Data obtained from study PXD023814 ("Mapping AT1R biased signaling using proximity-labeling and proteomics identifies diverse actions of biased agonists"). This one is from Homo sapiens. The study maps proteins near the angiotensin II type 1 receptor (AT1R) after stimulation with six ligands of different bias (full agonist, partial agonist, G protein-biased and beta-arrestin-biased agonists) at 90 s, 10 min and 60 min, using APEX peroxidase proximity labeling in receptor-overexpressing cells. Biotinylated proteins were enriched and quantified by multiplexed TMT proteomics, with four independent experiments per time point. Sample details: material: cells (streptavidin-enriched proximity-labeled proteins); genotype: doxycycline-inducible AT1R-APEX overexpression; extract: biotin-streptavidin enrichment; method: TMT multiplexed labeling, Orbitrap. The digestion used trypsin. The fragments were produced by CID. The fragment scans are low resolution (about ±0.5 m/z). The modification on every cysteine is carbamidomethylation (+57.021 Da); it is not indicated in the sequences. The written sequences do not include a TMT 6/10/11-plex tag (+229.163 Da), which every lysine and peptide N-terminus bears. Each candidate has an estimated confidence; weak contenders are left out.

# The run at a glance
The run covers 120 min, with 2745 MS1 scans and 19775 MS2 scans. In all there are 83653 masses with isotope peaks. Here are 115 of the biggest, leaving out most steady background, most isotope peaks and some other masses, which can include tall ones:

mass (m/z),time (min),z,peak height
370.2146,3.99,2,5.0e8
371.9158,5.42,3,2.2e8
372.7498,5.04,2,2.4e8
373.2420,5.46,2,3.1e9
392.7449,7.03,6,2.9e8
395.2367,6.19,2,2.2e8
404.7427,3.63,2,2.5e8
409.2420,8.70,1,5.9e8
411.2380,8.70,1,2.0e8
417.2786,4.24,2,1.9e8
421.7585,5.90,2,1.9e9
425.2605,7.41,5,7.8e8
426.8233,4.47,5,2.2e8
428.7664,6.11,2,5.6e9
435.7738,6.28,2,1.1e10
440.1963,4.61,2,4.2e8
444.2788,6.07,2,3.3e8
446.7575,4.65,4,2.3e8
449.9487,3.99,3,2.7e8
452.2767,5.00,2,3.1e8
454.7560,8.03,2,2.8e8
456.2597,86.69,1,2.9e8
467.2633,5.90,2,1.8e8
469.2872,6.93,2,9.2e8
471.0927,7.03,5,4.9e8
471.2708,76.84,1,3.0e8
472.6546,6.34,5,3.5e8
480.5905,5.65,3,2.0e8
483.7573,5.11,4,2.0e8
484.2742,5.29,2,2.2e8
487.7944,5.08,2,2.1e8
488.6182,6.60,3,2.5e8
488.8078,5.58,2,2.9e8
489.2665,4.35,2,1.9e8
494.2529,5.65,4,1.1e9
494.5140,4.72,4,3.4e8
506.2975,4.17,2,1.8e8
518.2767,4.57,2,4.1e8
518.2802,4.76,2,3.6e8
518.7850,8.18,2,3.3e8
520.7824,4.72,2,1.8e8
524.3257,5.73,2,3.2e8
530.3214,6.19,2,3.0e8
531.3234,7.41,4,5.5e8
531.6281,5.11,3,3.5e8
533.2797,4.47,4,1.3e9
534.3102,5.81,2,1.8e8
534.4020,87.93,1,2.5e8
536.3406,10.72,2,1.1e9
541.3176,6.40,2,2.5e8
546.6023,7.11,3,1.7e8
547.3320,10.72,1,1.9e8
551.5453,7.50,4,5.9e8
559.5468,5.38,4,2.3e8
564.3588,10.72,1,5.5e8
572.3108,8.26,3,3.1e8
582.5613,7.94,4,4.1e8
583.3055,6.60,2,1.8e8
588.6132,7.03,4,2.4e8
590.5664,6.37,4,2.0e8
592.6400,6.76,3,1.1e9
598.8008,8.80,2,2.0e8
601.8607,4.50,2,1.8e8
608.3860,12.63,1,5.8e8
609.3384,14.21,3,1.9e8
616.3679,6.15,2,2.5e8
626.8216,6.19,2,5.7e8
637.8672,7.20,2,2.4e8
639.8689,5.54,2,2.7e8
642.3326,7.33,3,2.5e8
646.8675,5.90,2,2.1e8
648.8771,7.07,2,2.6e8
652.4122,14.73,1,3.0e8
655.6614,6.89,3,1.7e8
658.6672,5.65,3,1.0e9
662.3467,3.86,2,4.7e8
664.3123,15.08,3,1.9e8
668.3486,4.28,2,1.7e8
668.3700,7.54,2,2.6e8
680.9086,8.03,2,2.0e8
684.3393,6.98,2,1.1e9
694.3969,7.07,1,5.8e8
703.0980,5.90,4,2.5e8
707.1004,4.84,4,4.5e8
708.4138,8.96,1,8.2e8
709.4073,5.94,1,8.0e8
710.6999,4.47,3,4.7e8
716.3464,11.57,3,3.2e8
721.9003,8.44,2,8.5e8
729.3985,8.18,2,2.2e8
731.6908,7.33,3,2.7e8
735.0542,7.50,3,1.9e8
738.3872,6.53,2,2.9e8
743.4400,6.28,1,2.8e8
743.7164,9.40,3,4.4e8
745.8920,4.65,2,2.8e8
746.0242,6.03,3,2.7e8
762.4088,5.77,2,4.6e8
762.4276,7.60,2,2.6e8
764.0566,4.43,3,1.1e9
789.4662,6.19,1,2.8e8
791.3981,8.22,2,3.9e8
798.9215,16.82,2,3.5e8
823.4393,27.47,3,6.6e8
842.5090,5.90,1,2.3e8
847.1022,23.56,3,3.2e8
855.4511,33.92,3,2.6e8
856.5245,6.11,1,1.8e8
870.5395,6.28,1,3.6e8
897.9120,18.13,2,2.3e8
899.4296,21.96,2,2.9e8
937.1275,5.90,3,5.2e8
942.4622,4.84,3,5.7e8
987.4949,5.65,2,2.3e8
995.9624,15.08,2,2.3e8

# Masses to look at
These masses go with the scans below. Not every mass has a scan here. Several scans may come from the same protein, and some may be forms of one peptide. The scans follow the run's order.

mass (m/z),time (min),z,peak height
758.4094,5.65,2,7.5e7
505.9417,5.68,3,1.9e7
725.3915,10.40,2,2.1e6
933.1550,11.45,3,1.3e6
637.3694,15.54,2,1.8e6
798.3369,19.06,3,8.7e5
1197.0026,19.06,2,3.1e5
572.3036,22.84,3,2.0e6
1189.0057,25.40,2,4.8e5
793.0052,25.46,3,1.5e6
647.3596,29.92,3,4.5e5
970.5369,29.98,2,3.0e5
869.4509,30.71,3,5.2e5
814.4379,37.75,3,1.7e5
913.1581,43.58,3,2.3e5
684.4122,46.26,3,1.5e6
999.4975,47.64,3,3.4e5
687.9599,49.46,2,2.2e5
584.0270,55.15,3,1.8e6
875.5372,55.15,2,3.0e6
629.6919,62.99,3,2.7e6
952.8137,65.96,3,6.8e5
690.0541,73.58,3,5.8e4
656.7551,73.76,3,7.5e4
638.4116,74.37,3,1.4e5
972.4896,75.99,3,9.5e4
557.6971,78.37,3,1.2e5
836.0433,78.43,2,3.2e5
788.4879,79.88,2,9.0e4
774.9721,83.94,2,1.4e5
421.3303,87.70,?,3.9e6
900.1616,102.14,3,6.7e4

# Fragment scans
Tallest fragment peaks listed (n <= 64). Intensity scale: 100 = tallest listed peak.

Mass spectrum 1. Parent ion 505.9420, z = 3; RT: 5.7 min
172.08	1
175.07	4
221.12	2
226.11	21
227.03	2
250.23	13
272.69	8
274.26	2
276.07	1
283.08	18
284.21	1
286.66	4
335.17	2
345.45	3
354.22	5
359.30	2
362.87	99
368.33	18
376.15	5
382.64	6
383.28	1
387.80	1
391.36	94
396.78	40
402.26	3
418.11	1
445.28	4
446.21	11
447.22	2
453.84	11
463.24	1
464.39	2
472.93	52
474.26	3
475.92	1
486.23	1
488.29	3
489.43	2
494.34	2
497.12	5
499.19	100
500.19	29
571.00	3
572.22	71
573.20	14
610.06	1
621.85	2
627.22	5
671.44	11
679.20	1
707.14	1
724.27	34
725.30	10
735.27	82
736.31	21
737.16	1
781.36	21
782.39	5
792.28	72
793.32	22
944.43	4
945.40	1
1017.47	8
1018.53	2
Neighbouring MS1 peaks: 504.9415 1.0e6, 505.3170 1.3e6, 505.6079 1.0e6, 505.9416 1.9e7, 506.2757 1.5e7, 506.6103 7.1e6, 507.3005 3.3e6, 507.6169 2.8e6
Leading candidate: QDVYGPQPQVR, very high
Identified fragments:
| m/z | ion |
|---|---|
| 175.07 | y1 |
| 250.23 | y4(2+) |
| 362.87 | y6(2+) |
| 368.33 | b4(2+) |
| 391.36 | y7(2+) |
| 396.78 | b5(2+) |
| 402.26 | y3 |
| 472.93 | y8(2+) |
| 499.19 | y4 |
| 500.19 | y4 iso1 |
| 572.22 | b3 |
| 573.20 | b3 iso1 |
| 627.22 | y5 |
| 671.44 | b10(2+) |
| 724.27 | y6 |
| 725.30 | y6 iso1 |
| 735.27 | b4 |
| 736.31 | b4 iso1 |
| 781.36 | y7 |
| 782.39 | y7 iso1 |
| 792.28 | b5 |
| 793.32 | b5 iso1 |
| 944.43 | y8 |
| 945.40 | y8 iso1 |
| 1017.47 | b7 |
| 1018.53 | b7 iso1 |

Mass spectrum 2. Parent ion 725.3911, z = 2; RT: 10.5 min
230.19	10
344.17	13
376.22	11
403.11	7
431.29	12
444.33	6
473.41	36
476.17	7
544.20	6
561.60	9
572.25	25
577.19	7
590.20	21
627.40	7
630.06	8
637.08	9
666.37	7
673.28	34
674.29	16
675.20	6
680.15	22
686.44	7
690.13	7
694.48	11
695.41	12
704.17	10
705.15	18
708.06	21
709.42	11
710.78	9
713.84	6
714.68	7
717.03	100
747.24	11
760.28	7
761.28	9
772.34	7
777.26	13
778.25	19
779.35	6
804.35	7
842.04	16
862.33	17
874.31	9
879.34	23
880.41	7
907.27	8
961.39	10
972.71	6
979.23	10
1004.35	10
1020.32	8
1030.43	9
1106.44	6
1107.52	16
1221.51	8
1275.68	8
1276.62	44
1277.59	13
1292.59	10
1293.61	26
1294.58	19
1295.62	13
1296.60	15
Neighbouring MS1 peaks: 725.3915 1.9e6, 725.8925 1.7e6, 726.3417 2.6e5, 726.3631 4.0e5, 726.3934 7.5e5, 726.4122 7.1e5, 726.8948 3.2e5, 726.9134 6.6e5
Leading candidate: NSLESISSIDR, very high
Identified fragments:
| m/z | ion |
|---|---|
| 344.17 | b1 |
| 431.29 | b2 |
| 544.20 | b3 |
| 577.19 | y5 |
| 673.28 | b4 |
| 674.29 | b4 iso1 |
| 690.13 | y6 |
| 777.26 | y7 |
| 1030.43 | b8-NH3 |
| 1106.44 | y10 |
| 1275.68 | b10 |

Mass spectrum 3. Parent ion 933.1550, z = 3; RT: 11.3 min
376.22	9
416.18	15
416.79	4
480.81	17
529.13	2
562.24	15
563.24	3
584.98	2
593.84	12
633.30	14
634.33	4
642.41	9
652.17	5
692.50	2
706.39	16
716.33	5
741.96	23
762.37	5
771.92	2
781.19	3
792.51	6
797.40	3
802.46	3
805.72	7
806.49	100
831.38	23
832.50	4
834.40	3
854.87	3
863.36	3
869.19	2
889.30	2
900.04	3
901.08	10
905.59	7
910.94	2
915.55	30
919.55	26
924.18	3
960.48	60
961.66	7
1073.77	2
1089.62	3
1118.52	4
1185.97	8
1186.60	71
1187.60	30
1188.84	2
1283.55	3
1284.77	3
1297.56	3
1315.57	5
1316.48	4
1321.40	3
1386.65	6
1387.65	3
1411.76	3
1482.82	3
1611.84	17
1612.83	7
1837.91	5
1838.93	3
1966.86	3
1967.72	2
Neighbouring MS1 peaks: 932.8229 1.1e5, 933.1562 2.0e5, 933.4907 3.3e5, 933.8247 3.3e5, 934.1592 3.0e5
Leading candidate: KEDEPPEQAEPEPTEAWK, very high
Identified fragments:
| m/z | ion |
|---|---|
| 376.22 | y1 |
| 416.18 | b3(2+) |
| 480.81 | b4(2+) or y6(2+) |
| 562.24 | y2 |
| 563.24 | y2 iso1 |
| 593.84 | y8(2+) |
| 633.30 | y3 |
| 634.33 | y3 iso1 |
| 642.41 | b7(2+) |
| 706.39 | b8(2+) |
| 716.33 | b2 |
| 741.96 | b9(2+) |
| 762.37 | y4 |
| 797.40 | b10-H2O(2+) |
| 806.49 | b10(2+) |
| 831.38 | b3 |
| 832.50 | b3 iso1 |
| 854.87 | b11(2+) |
| 863.36 | y5 |
| 919.55 | y14(2+) or b12(2+) |
| 960.48 | y6 or b4 |
| 1089.62 | y7 |
| 1118.52 | b16(2+) |
| 1186.60 | y8 |
| 1187.60 | y8 iso1 |
| 1283.55 | b7 |
| 1297.56 | y9-H2O |
| 1315.57 | y9 |
| 1316.48 | y9 iso1 |
| 1386.65 | y10 |
| 1387.65 | y10 iso1 |
| 1411.76 | b8 |
| 1482.82 | b9 |
| 1611.84 | b10 |
| 1612.83 | b10 iso1 |
| 1966.86 | y15 |
| 1967.72 | y15 iso1 |

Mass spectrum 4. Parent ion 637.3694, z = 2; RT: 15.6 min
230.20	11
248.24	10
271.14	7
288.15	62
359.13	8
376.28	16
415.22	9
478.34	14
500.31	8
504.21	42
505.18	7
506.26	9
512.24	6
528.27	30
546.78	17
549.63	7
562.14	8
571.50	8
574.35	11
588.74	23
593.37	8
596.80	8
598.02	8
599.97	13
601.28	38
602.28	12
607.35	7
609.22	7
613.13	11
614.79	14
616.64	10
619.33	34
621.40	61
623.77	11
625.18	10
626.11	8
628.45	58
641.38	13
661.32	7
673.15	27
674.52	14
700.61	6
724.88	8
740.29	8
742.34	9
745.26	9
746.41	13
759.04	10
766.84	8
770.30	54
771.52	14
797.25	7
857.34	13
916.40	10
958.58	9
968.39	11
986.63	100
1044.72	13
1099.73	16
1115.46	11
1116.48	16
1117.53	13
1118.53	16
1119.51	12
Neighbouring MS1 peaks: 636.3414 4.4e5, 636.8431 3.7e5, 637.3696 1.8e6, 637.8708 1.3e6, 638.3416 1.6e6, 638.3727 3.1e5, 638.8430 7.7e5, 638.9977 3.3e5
Leading candidate: GAGLLESELR, very high
Identified fragments:
| m/z | ion |
|---|---|
| 271.14 | y2-NH3 |
| 288.15 | y2 |
| 415.22 | b3 |
| 500.31 | a4 |
| 504.21 | y4 |
| 505.18 | y4 iso1 |
| 528.27 | b4 |
| 628.45 | precursor-H2O(2+) |
| 641.38 | b5 |
| 746.41 | y6 |
| 770.30 | b6 |
| 857.34 | b7 |
| 916.40 | y8 |
| 968.39 | b8-H2O |
| 986.63 | b8 |
| 1099.73 | b9 |

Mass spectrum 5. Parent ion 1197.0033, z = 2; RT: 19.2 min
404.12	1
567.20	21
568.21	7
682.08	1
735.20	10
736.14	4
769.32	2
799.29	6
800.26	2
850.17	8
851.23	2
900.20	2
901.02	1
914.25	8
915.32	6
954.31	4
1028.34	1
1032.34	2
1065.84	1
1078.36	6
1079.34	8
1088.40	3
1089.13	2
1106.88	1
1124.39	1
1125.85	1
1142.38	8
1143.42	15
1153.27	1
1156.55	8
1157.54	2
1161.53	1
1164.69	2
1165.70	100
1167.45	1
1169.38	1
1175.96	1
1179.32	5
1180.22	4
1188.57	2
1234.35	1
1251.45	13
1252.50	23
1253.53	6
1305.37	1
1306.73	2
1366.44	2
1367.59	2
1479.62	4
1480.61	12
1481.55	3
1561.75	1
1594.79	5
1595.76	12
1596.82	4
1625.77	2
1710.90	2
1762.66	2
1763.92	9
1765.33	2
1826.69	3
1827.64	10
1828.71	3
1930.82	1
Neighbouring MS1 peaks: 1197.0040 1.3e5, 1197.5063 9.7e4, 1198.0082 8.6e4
Leading candidate: SM(ox)GYDDLDYGMMSDYGTAR, very high
Identified fragments:
| m/z | ion |
|---|---|
| 404.12 | y4 |
| 567.20 | y5 |
| 568.21 | y5 iso1 |
| 769.32 | y7 |
| 799.29 | b5 |
| 800.26 | b5 iso1 |
| 900.20 | y8 |
| 901.02 | y8 iso1 |
| 914.25 | b6 |
| 915.32 | b6 iso1 |
| 1088.40 | y10 |
| 1124.39 | b8-H2O |
| 1142.38 | b8 |
| 1251.45 | y11 |
| 1479.62 | y13 |
| 1594.79 | y14 |
| 1826.69 | b14 |

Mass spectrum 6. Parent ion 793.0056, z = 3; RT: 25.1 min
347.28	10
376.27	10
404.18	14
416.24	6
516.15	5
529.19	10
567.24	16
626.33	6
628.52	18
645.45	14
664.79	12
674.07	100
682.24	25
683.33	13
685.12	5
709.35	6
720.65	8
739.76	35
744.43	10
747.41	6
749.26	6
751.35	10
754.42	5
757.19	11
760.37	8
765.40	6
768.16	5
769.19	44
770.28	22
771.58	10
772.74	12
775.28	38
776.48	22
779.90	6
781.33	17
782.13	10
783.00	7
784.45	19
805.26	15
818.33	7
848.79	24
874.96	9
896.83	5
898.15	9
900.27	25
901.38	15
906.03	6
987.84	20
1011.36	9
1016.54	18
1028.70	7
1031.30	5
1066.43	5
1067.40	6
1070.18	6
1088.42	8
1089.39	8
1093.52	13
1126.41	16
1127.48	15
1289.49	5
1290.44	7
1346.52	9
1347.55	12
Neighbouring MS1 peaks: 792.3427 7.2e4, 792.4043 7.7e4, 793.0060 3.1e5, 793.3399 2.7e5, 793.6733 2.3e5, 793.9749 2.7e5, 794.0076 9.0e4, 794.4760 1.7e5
Against scan 5, the neutral mass is about 16.00 Da lighter. The peaks in common include scan 5's y4, y5, y7, y8 and y10. Moved by the same mass: scan 5's b8 to 1126.41.
Leading candidate: SMGYDDLDYGMMSDYGTAR, very high
Identified fragments:
| m/z | ion |
|---|---|
| 347.28 | y3 |
| 404.18 | y4 |
| 516.15 | y9(2+) |
| 567.24 | y5 |
| 626.33 | y11(2+) |
| 645.45 | b9(2+) |
| 664.79 | b10-H2O(2+) |
| 674.07 | b10(2+) |
| 682.24 | y6 |
| 683.33 | y6 iso1 |
| 739.76 | b11(2+) |
| 751.35 | y7-H2O |
| 765.40 | b5-H2O |
| 769.19 | y7 |
| 770.28 | y7 iso1 |
| 805.26 | b12(2+) |
| 848.79 | b13(2+) |
| 896.83 | b14-H2O(2+) |
| 900.27 | y8 |
| 901.38 | y8 iso1 |
| 906.03 | b14(2+) |
| 987.84 | b15(2+) |
| 1011.36 | b7 |
| 1066.43 | b17(2+) |
| 1088.42 | y10 |
| 1126.41 | b8 |
| 1289.49 | b9 |
| 1346.52 | b10 |

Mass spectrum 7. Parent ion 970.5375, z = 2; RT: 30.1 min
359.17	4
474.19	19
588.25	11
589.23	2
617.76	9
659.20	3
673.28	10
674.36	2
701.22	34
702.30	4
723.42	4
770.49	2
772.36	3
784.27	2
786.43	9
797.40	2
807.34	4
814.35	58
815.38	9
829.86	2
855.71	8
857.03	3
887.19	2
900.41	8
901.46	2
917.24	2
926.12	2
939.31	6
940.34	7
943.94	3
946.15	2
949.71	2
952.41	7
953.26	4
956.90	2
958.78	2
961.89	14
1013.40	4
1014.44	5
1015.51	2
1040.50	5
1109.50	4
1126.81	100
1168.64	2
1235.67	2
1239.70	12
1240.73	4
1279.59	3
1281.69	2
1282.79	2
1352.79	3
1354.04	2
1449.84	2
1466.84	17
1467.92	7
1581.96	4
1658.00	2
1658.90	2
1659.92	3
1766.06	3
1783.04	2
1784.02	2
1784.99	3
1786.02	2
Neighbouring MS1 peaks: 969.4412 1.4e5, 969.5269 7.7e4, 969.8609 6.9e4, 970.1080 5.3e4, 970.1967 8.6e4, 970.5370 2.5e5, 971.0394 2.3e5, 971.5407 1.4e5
Leading candidate: EDNLIPEQINASIVR, very high
Identified fragments:
| m/z | ion |
|---|---|
| 359.17 | b1 |
| 474.19 | b2 or y4 |
| 588.25 | b3 |
| 589.23 | b3 iso1 |
| 659.20 | y6 |
| 673.28 | a4 |
| 701.22 | b4 |
| 702.30 | b4 iso1 |
| 772.36 | y7 |
| 786.43 | a5 |
| 797.40 | b5-NH3 |
| 814.35 | b5 |
| 815.38 | b5 iso1 |
| 900.41 | y8 |
| 901.46 | y8 iso1 |
| 1040.50 | b7 |
| 1109.50 | y10-NH3 |
| 1126.81 | y10 |
| 1168.64 | b8 |
| 1239.70 | y11 |
| 1240.73 | y11 iso1 |
| 1281.69 | b9 |
| 1282.79 | b9 iso1 |
| 1352.79 | y12 |
| 1466.84 | y13 |
| 1467.92 | y13 iso1 |
| 1581.96 | y14 |
| 1766.06 | b14 |

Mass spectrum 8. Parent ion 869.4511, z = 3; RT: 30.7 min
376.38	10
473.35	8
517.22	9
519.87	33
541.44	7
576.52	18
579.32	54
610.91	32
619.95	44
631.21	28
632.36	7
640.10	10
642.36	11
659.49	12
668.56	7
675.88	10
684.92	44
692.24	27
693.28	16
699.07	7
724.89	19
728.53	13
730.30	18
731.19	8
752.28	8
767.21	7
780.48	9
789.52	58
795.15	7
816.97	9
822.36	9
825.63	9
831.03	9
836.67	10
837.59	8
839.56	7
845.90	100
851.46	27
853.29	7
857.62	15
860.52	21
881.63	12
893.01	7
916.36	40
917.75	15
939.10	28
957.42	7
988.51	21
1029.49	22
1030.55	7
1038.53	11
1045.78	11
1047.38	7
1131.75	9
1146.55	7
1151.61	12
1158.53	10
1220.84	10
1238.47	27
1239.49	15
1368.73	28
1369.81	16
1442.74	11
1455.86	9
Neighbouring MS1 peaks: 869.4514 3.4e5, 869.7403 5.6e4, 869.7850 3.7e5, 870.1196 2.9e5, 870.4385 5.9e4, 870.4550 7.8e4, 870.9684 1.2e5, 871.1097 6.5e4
Leading candidate: HLGSQGGGDLSPLELADVNGDGLR, very high
Identified fragments:
| m/z | ion |
|---|---|
| 517.22 | y5 |
| 519.87 | b9(2+) |
| 576.52 | b10(2+) |
| 619.95 | b11(2+) |
| 631.21 | y6 |
| 632.36 | y6 iso1 |
| 659.49 | b12-H2O(2+) |
| 668.56 | b12(2+) |
| 675.88 | y13-H2O(2+) |
| 684.92 | y13(2+) |
| 724.89 | b13(2+) |
| 728.53 | y14(2+) |
| 730.30 | y7 |
| 731.19 | y7 iso1 |
| 752.28 | b5 |
| 780.48 | b14-H2O(2+) |
| 789.52 | b14(2+) |
| 845.90 | b15(2+) |
| 881.63 | b16(2+) |
| 916.36 | y9 |
| 939.10 | b17(2+) |
| 988.51 | b18(2+) |
| 1029.49 | y10 |
| 1030.55 | y10 iso1 |
| 1038.53 | b9 |
| 1045.78 | b19(2+) |
| 1131.75 | b21(2+) |
| 1158.53 | y11 |
| 1238.47 | b11 |
| 1239.49 | b11 iso1 |
| 1368.73 | y13 |
| 1369.81 | y13 iso1 |

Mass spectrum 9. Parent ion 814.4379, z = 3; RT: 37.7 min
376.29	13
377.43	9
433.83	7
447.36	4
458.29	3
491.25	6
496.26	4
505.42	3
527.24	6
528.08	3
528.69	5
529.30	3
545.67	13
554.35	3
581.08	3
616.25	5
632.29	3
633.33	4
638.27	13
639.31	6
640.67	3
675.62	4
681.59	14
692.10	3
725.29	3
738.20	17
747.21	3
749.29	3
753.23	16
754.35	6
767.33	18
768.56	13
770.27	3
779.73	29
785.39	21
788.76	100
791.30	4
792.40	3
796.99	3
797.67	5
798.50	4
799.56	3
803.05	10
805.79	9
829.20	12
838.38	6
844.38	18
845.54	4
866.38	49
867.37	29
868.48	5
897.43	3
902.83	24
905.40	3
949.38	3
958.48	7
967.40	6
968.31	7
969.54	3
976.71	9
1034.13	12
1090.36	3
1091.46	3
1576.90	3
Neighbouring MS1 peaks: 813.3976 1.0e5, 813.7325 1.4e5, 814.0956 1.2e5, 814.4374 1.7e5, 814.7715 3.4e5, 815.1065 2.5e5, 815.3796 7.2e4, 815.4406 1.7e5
Leading candidate: GEEAHLPPVSDLTVEFDK, very high
Identified fragments:
| m/z | ion |
|---|---|
| 376.29 | y1 |
| 491.25 | y2 |
| 527.24 | b3-H2O |
| 616.25 | b4 |
| 638.27 | y3 |
| 639.31 | y3 iso1 |
| 681.59 | b11(2+) |
| 725.29 | a5 |
| 738.20 | b12(2+) |
| 749.29 | y4-H2O |
| 753.23 | b5 |
| 754.35 | b5 iso1 |
| 767.33 | y4 |
| 788.76 | y12(2+) or b13(2+) |
| 866.38 | y5 or b6 |
| 902.83 | b15(2+) |

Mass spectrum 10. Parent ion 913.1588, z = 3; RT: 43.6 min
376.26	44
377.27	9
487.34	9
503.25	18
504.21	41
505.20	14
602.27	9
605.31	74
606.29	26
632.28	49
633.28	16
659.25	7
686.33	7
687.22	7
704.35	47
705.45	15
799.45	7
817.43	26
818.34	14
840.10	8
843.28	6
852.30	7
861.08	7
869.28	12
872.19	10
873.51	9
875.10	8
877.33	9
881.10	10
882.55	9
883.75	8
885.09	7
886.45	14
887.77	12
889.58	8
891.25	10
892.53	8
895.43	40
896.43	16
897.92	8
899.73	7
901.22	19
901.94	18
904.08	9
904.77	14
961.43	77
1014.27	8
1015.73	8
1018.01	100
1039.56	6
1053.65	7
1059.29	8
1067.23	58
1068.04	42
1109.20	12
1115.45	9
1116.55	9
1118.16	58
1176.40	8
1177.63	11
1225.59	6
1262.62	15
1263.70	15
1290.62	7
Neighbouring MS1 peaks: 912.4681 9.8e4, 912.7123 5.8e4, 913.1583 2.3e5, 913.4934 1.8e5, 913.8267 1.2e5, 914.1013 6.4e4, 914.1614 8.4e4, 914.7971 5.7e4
Leading candidate: SSVEPGDLTFTEGEEILVTQK, very high
Identified fragments:
| m/z | ion |
|---|---|
| 376.26 | y1 |
| 377.27 | y1 iso1 |
| 487.34 | y2-NH3 |
| 503.25 | b3 |
| 504.21 | y2 |
| 505.20 | y2 iso1 |
| 605.31 | y3 |
| 606.29 | y3 iso1 |
| 632.28 | b4 |
| 633.28 | b4 iso1 |
| 686.33 | y4-H2O |
| 704.35 | y4 |
| 705.45 | y4 iso1 |
| 799.45 | y5-H2O |
| 817.43 | y5 |
| 818.34 | y5 iso1 |
| 840.10 | b14(2+) |
| 895.43 | b15-H2O(2+) |
| 904.77 | b15(2+) |
| 961.43 | b16(2+) |
| 1018.01 | b17(2+) |
| 1053.65 | y17(2+) |
| 1067.23 | b18(2+) |
| 1115.45 | b9 |
| 1118.16 | y18(2+) |
| 1262.62 | b10 |
| 1263.70 | b10 iso1 |

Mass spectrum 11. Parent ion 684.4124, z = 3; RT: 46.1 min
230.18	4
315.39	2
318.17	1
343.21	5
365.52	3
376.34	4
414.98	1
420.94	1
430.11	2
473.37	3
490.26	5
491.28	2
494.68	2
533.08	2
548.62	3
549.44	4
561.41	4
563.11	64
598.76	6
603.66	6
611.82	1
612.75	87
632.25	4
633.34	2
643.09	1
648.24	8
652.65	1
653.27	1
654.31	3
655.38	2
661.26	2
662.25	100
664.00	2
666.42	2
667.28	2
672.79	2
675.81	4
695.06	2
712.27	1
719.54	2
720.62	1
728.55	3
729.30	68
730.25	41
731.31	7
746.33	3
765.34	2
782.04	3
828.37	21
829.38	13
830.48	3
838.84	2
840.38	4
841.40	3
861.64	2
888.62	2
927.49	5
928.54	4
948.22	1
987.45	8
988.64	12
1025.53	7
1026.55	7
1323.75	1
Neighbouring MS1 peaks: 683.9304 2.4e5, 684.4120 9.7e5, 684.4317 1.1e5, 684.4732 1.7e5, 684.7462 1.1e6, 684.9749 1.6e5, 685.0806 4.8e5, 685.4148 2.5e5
Leading candidate: TPIIWFHVVPAANK, very high
Identified fragments:
| m/z | ion |
|---|---|
| 490.26 | y2 |
| 491.28 | y2 iso1 |
| 563.11 | b7(2+) |
| 612.75 | b8(2+) |
| 632.25 | y4 |
| 633.34 | y4 iso1 |
| 654.31 | b4 |
| 655.38 | b4 iso1 |
| 662.25 | b9(2+) |
| 729.30 | y5 |
| 730.25 | y5 iso1 |
| 828.37 | y6 |
| 829.38 | y6 iso1 |
| 838.84 | b13(2+) |
| 840.38 | b5 |
| 841.40 | b5 iso1 |
| 927.49 | y7 |
| 928.54 | y7 iso1 |
| 987.45 | b6 |

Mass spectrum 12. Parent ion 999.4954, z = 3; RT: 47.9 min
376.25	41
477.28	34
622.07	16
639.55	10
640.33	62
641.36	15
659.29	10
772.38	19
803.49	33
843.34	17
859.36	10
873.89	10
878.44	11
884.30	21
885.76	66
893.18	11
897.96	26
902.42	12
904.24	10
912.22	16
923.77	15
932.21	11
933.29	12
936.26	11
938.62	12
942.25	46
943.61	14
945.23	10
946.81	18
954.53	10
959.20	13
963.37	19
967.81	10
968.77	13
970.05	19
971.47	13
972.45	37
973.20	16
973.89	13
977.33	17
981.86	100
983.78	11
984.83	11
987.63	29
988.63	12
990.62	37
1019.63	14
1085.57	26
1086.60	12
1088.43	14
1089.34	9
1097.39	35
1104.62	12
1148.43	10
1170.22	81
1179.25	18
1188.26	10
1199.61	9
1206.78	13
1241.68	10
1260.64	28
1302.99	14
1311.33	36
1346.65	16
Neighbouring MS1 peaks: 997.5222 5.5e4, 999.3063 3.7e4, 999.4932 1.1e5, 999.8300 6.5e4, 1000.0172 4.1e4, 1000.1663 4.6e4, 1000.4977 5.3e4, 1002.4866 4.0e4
Leading candidate: TSQLLAELNFEEDEEDTYYTK, very high
Identified fragments:
| m/z | ion |
|---|---|
| 376.25 | y1 |
| 477.28 | y2 |
| 640.33 | y3 |
| 659.29 | b4 |
| 772.38 | b5 |
| 972.45 | b7 |
| 1085.57 | b8 |
| 1086.60 | b8 iso1 |
| 1088.43 | b17-H2O(2+) |
| 1097.39 | b17(2+) |
| 1148.43 | y7 |
| 1179.25 | b18(2+) |
| 1199.61 | b9 |
| 1260.64 | b19(2+) |
| 1311.33 | b20(2+) |
| 1346.65 | b10 |

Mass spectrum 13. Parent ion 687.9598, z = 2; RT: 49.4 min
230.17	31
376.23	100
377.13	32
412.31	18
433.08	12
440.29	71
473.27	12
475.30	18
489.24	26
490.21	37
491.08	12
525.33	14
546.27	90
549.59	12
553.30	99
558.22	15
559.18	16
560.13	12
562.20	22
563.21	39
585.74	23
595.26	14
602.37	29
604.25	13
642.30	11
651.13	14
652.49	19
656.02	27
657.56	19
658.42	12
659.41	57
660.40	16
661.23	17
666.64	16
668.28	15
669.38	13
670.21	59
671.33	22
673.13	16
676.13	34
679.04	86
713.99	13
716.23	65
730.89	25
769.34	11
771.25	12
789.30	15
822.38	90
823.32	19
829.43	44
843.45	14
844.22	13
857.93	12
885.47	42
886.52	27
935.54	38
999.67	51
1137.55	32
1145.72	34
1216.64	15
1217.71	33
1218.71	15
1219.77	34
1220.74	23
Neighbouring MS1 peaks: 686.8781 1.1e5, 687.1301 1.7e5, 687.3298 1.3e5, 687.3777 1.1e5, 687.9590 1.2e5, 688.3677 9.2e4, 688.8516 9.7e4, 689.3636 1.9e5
Leading candidate: PLIYLGLK, very high
Identified fragments:
| m/z | ion |
|---|---|
| 376.23 | y1 |
| 377.13 | y1 iso1 |
| 412.31 | a2 |
| 440.29 | b2 |
| 489.24 | y2 |
| 525.33 | a3 |
| 546.27 | y3 |
| 553.30 | b3 |
| 659.41 | y4 |
| 660.40 | y4 iso1 |
| 679.04 | precursor-H2O(2+) |
| 822.38 | y5 |
| 823.32 | y5 iso1 |
| 829.43 | b5 |
| 935.54 | y6 |
| 999.67 | b7 |

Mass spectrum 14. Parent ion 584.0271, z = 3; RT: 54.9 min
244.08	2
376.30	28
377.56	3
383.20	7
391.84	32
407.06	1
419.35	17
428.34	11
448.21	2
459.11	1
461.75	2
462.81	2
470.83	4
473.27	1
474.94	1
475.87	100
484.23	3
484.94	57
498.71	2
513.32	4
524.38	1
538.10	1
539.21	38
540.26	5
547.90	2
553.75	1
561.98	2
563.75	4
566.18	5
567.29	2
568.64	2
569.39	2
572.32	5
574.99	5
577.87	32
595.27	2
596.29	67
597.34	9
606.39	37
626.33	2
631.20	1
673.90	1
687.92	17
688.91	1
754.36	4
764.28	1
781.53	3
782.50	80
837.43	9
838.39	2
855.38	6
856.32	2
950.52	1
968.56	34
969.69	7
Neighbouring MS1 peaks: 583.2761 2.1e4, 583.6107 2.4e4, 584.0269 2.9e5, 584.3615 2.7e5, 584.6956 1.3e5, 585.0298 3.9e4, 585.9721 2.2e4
Leading candidate: ALVLQTIWGYK, very high
Identified fragments:
| m/z | ion |
|---|---|
| 376.30 | y1 |
| 391.84 | y4(2+) |
| 419.35 | b6-H2O(2+) |
| 428.34 | b6(2+) |
| 448.21 | y5(2+) |
| 475.87 | b7-H2O(2+) |
| 484.94 | b7(2+) |
| 498.71 | y6(2+) |
| 513.32 | b3 |
| 539.21 | y2 |
| 540.26 | y2 iso1 |
| 577.87 | b8(2+) |
| 596.29 | y3 |
| 597.34 | y3 iso1 |
| 606.39 | b9(2+) |
| 687.92 | b10(2+) |
| 754.36 | b5 |
| 782.50 | y4 |
| 837.43 | b6-H2O |
| 838.39 | b6-H2O iso1 |
| 855.38 | b6 |
| 856.32 | b6 iso1 |
| 968.56 | b7 |
| 969.69 | b7 iso1 |

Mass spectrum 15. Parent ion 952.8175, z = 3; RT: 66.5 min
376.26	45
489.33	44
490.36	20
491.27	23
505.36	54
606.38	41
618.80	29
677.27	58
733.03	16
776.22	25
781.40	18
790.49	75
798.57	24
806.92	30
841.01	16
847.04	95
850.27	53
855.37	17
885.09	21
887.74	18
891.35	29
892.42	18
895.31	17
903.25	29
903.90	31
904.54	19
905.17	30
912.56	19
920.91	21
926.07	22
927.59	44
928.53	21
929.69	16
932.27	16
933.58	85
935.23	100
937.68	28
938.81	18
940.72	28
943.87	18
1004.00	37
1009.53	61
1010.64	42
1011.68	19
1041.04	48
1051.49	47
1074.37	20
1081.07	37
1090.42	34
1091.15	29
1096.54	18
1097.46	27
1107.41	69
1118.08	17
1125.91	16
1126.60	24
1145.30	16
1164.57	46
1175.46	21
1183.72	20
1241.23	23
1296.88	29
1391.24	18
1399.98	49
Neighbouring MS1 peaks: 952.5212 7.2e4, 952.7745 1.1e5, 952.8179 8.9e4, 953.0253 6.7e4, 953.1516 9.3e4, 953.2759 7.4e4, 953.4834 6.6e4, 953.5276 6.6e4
Leading candidate: LEHGDGGILDLDDILCDVADDK, very high
Identified fragments:
| m/z | ion |
|---|---|
| 376.26 | y1 |
| 491.27 | y2 |
| 606.38 | y3 |
| 618.80 | b10(2+) |
| 677.27 | y4 |
| 733.03 | b12(2+) |
| 781.40 | b5 |
| 790.49 | b13(2+) |
| 847.04 | b14(2+) |
| 891.35 | y6 |
| 892.42 | y6 iso1 |
| 903.90 | b15(2+) |
| 1041.04 | b17(2+) |
| 1051.49 | y7 |
| 1090.42 | b18(2+) |
| 1096.54 | y18(2+) |
| 1125.91 | b19(2+) |
| 1164.57 | y8 |
| 1183.72 | b20(2+) |
| 1241.23 | b21(2+) |

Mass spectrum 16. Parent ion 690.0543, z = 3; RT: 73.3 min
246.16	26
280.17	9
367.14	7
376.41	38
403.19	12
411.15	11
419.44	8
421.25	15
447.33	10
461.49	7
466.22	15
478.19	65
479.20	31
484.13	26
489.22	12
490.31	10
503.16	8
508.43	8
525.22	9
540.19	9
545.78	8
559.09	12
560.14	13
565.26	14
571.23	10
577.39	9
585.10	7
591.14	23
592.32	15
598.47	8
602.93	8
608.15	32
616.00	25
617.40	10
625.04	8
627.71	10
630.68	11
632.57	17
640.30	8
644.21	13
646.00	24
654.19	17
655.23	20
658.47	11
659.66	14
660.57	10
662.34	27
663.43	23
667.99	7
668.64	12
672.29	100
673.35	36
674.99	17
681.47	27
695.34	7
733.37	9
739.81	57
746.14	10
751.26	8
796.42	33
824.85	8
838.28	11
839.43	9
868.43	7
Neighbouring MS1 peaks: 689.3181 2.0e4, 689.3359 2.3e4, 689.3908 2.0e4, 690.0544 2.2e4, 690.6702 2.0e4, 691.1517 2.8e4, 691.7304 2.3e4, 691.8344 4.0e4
Leading candidate: NIFFSPLSLSAALGM(ox)VR, very high
Identified fragments:
| m/z | ion |
|---|---|
| 367.14 | y7(2+) |
| 376.41 | b4(2+) |
| 403.19 | y3-H2O |
| 421.25 | y3 |
| 478.19 | y4 |
| 591.14 | y5 |
| 616.00 | y12(2+) or b9-H2O(2+) |
| 625.04 | b9(2+) |
| 659.66 | y13(2+) or b10-H2O(2+) |
| 662.34 | y6 |
| 668.64 | b10(2+) |
| 739.81 | b12(2+) |
| 751.26 | b4 |
| 796.42 | b13(2+) |
| 838.28 | b5 |

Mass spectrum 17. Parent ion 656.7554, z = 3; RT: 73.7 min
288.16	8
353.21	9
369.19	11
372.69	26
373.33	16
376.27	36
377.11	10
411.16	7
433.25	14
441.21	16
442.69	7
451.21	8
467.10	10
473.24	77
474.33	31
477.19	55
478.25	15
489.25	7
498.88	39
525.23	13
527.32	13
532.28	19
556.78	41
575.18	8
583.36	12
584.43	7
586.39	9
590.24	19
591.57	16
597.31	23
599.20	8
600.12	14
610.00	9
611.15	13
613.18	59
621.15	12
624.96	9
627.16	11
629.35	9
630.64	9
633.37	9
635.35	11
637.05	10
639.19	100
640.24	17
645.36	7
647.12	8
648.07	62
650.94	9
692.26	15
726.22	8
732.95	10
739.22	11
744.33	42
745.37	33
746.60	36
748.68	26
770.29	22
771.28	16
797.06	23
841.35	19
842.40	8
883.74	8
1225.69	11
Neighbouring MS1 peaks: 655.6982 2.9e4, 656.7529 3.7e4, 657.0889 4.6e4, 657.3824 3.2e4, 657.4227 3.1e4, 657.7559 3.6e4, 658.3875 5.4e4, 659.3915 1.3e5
Leading candidate: VLNLTLIDLPGITK, very high
Identified fragments:
| m/z | ion |
|---|---|
| 372.69 | y5(2+) |
| 376.27 | y1 |
| 377.11 | y1 iso1 |
| 477.19 | y2 |
| 478.25 | y2 iso1 |
| 498.88 | b7(2+) |
| 556.78 | b8(2+) |
| 590.24 | y3 |
| 600.12 | y9(2+) |
| 613.18 | b9(2+) |
| 629.35 | y4-H2O |
| 647.12 | y4 |
| 744.33 | y5 |
| 746.60 | b12(2+) |
| 770.29 | b5 |
| 797.06 | b13(2+) |
| 883.74 | b6 |

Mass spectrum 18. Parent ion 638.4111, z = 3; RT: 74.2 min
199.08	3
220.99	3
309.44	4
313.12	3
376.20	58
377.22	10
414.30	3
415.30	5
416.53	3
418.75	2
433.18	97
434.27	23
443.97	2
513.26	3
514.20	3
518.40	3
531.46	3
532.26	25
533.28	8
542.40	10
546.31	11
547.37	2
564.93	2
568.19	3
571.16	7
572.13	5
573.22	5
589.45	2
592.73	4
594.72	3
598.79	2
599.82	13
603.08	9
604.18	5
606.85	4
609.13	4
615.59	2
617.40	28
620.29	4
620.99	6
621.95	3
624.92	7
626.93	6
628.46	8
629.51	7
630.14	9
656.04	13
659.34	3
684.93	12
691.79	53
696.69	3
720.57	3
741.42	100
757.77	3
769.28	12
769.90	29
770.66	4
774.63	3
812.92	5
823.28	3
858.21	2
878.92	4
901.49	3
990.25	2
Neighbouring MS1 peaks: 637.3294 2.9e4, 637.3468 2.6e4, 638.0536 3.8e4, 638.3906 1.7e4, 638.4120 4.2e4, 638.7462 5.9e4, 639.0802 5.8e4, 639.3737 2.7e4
Leading candidate: VSGVILSVVGGLAVGK, very high
Identified fragments:
| m/z | ion |
|---|---|
| 376.20 | y1 |
| 377.22 | y1 iso1 |
| 433.18 | y2 |
| 434.27 | y2 iso1 |
| 532.26 | y3 |
| 533.28 | y3 iso1 |
| 542.40 | b9(2+) |
| 599.82 | b11(2+) |
| 603.08 | y4 |
| 656.04 | b12(2+) |
| 691.79 | b13(2+) |
| 741.42 | b14(2+) |
| 769.90 | b15(2+) |

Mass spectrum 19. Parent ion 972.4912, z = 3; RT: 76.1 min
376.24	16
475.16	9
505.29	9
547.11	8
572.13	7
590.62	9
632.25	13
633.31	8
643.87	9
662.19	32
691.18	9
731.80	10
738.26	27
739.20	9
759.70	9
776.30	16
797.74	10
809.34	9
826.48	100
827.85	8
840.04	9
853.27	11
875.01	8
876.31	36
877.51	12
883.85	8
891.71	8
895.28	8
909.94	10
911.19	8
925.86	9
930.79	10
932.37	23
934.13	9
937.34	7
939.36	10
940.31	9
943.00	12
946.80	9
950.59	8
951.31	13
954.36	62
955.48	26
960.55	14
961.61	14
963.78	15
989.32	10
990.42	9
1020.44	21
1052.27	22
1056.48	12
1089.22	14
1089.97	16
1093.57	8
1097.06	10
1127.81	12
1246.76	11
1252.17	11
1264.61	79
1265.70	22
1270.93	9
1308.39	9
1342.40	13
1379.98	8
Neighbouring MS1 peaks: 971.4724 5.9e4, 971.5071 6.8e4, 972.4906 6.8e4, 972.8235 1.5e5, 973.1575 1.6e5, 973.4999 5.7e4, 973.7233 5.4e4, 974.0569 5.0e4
Leading candidate: unknown

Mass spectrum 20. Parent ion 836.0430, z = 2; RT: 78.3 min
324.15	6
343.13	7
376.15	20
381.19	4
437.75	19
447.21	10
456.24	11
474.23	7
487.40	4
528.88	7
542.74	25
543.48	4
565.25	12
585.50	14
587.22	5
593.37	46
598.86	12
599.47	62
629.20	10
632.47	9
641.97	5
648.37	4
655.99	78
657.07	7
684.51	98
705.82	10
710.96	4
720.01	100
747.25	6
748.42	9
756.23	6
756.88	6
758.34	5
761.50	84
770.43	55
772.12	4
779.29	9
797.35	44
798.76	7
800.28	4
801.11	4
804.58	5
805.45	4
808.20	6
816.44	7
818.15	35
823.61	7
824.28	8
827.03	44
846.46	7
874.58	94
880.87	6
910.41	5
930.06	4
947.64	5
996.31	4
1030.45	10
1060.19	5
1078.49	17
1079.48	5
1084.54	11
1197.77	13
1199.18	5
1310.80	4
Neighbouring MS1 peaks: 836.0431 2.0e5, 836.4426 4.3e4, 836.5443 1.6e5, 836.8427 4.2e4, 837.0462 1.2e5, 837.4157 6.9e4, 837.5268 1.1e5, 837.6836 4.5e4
Leading candidate: LLHPALPLLLGATL, very high
Identified fragments:
| m/z | ion |
|---|---|
| 456.24 | b2 |
| 474.23 | y5 |
| 542.74 | b8(2+) |
| 565.25 | a3 |
| 587.22 | y6 |
| 593.37 | b3 |
| 599.47 | b9(2+) or y12-H2O(2+) |
| 655.99 | b10(2+) or y13-H2O(2+) |
| 684.51 | b11(2+) |
| 720.01 | b12(2+) |
| 761.50 | b5 |
| 770.43 | b13(2+) |
| 797.35 | y8 |
| 827.03 | precursor-H2O(2+) |
| 846.46 | a6 |
| 874.58 | b6 |
| 910.41 | y9 |
| 1078.49 | y11 |
| 1079.48 | y11 iso1 |
| 1084.54 | b8 |
| 1197.77 | b9 |

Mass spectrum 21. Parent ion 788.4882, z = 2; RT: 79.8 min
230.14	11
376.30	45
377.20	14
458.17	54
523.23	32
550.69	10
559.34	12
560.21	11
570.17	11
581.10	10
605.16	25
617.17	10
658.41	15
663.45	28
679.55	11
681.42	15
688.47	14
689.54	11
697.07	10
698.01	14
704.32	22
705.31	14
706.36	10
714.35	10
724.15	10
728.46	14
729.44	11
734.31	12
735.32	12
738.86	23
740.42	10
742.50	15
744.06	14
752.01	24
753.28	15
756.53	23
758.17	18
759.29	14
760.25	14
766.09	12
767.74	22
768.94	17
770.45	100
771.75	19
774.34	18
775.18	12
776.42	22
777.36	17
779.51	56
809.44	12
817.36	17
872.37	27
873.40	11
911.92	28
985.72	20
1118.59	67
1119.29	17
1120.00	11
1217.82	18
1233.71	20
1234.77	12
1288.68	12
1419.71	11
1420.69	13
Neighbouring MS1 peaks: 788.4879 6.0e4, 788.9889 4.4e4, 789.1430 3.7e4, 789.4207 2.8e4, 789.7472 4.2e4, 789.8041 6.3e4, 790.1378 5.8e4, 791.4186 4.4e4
Leading candidate: LDFVLTSLVALR, very high
Identified fragments:
| m/z | ion |
|---|---|
| 458.17 | y4 or b2 |
| 605.16 | b3 |
| 658.41 | y6 |
| 704.32 | b4 |
| 779.51 | precursor-H2O(2+) |
| 817.36 | b5 |
| 872.37 | y8 |
| 873.40 | y8 iso1 |
| 1118.59 | y10 |
| 1233.71 | y11 |
| 1234.77 | y11 iso1 |
| 1288.68 | b10 |

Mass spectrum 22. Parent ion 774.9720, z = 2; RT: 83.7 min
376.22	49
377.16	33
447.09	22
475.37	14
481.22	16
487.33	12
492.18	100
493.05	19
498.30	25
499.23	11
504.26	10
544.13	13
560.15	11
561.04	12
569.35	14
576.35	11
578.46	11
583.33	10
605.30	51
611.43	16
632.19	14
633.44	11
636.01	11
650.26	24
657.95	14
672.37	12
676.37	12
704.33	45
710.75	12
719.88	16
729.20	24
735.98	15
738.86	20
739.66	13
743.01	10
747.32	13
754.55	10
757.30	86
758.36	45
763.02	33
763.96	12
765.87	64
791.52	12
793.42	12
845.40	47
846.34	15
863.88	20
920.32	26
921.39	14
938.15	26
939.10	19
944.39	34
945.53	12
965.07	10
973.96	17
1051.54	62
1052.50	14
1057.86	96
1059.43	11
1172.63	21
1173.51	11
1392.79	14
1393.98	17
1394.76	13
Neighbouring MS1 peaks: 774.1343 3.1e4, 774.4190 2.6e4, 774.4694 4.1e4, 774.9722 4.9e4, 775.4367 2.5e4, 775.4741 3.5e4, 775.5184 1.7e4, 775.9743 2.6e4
Leading candidate: FDLVSFIPLLR, very high
Identified fragments:
| m/z | ion |
|---|---|
| 481.22 | y4-NH3 |
| 492.18 | b2 |
| 493.05 | b2 iso1 |
| 498.30 | y4 |
| 499.23 | y4 iso1 |
| 605.30 | b3 |
| 611.43 | y5 |
| 676.37 | a4 |
| 704.33 | b4 |
| 765.87 | precursor-H2O(2+) |
| 791.52 | b5 |
| 845.40 | y7 |
| 846.34 | y7 iso1 |
| 944.39 | y8 |
| 945.53 | y8 iso1 |
| 1051.54 | b7 |
| 1052.50 | b7 iso1 |
| 1172.63 | y10 |
| 1173.51 | y10 iso1 |

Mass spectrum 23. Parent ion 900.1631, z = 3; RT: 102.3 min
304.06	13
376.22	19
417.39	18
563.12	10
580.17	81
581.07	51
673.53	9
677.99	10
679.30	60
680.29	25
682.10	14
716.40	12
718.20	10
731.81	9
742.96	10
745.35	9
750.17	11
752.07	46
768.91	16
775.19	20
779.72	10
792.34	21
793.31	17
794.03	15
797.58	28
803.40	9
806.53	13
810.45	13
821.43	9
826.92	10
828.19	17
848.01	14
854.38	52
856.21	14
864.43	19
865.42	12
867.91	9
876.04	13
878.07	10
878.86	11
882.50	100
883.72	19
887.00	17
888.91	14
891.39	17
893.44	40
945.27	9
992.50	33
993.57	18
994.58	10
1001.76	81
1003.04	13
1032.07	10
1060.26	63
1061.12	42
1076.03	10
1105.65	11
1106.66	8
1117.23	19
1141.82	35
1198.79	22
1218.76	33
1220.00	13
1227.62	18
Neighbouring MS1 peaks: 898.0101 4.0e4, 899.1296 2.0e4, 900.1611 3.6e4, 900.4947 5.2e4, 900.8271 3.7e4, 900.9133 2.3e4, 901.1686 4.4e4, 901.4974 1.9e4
Leading candidate: TLFSAAQLTAECAIVTLVYLER, very high
Identified fragments:
| m/z | ion |
|---|---|
| 304.06 | y2 |
| 580.17 | y4 |
| 679.30 | y5 |
| 680.29 | y5 iso1 |
| 682.10 | b11(2+) |
| 768.91 | y13(2+) |
| 792.34 | y6 |
| 797.58 | b13(2+) |
| 854.38 | b14(2+) |
| 876.04 | y15(2+) |
| 893.44 | y7 |
| 992.50 | y8 |
| 993.57 | y8 iso1 |
| 1001.76 | b17-H2O(2+) |
| 1060.26 | b18(2+) |
| 1105.65 | y9 |
| 1106.66 | y9 iso1 |
| 1141.82 | b19(2+) |

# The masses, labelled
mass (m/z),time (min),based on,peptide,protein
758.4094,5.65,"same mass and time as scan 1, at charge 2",QDVYGPQPQVR,CTNND1
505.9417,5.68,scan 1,QDVYGPQPQVR,CTNND1
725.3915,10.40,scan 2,NSLESISSIDR,SCRIB
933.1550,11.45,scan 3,KEDEPPEQAEPEPTEAWK,EPB41
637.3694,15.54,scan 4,GAGLLESELR,PDE8A
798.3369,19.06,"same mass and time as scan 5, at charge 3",SM(ox)GYDDLDYGMMSDYGTAR,CTNND1
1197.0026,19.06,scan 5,SM(ox)GYDDLDYGMMSDYGTAR,CTNND1
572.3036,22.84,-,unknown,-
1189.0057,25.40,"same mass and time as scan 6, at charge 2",SMGYDDLDYGMMSDYGTAR,CTNND1
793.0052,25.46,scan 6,SMGYDDLDYGMMSDYGTAR,CTNND1
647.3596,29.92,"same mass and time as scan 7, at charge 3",EDNLIPEQINASIVR,PTPN13
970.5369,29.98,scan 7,EDNLIPEQINASIVR,PTPN13
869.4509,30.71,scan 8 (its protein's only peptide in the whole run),HLGSQGGGDLSPLELADVNGDGLR,FAM234B (rests on one peptide)
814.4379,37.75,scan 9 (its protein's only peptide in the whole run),GEEAHLPPVSDLTVEFDK,ANKLE2 (rests on one peptide)
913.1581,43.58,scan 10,SSVEPGDLTFTEGEEILVTQK,ITSN2
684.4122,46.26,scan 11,TPIIWFHVVPAANK,PARD3
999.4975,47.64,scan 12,TSQLLAELNFEEDEEDTYYTK,UPF1
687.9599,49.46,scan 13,PLIYLGLK,PDE8A
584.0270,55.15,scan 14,ALVLQTIWGYK,CTNND1
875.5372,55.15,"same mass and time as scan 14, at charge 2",ALVLQTIWGYK,CTNND1
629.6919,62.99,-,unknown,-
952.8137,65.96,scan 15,LEHGDGGILDLDDILCDVADDK,PARD3
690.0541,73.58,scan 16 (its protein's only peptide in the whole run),NIFFSPLSLSAALGM(ox)VR,SERPINB12 (rests on one peptide)
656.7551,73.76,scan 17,VLNLTLIDLPGITK,DNM2 (or a close relative)
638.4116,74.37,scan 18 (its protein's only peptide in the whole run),VSGVILSVVGGLAVGK,CLCN7 (rests on one peptide)
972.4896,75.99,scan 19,unknown,-
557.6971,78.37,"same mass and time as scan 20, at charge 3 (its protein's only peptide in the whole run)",LLHPALPLLLGATL,TLCD1 (rests on one peptide)
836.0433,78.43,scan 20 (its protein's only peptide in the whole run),LLHPALPLLLGATL,TLCD1 (rests on one peptide)
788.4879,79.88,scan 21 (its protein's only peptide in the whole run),LDFVLTSLVALR,RMDN3 (rests on one peptide)
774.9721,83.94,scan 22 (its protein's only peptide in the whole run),FDLVSFIPLLR,VAC14 (rests on one peptide)
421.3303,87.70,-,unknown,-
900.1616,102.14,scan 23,TLFSAAQLTAECAIVTLVYLER,CCNY (or a close relative)

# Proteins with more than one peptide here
- Scans 1, 5, 6 and 14: 3 peptides of Catenin delta-1 (CTNND1, O60716). These scans cover residues 254-264, 288-306 and 823-833 of its 968 residues.
- Scans 4 and 13: 2 peptides of High affinity cAMP-specific and IBMX-insensitive 3',5'-cyclic phosphodiesterase 8A (PDE8A, O60658). These scans cover residues 47-56 and 513-520 of its 829 residues.
- Scans 11 and 15: 2 peptides of Partitioning defective 3 homolog (PARD3, Q8TEW0). These scans cover residues 51-72 and 350-363 of its 1356 residues.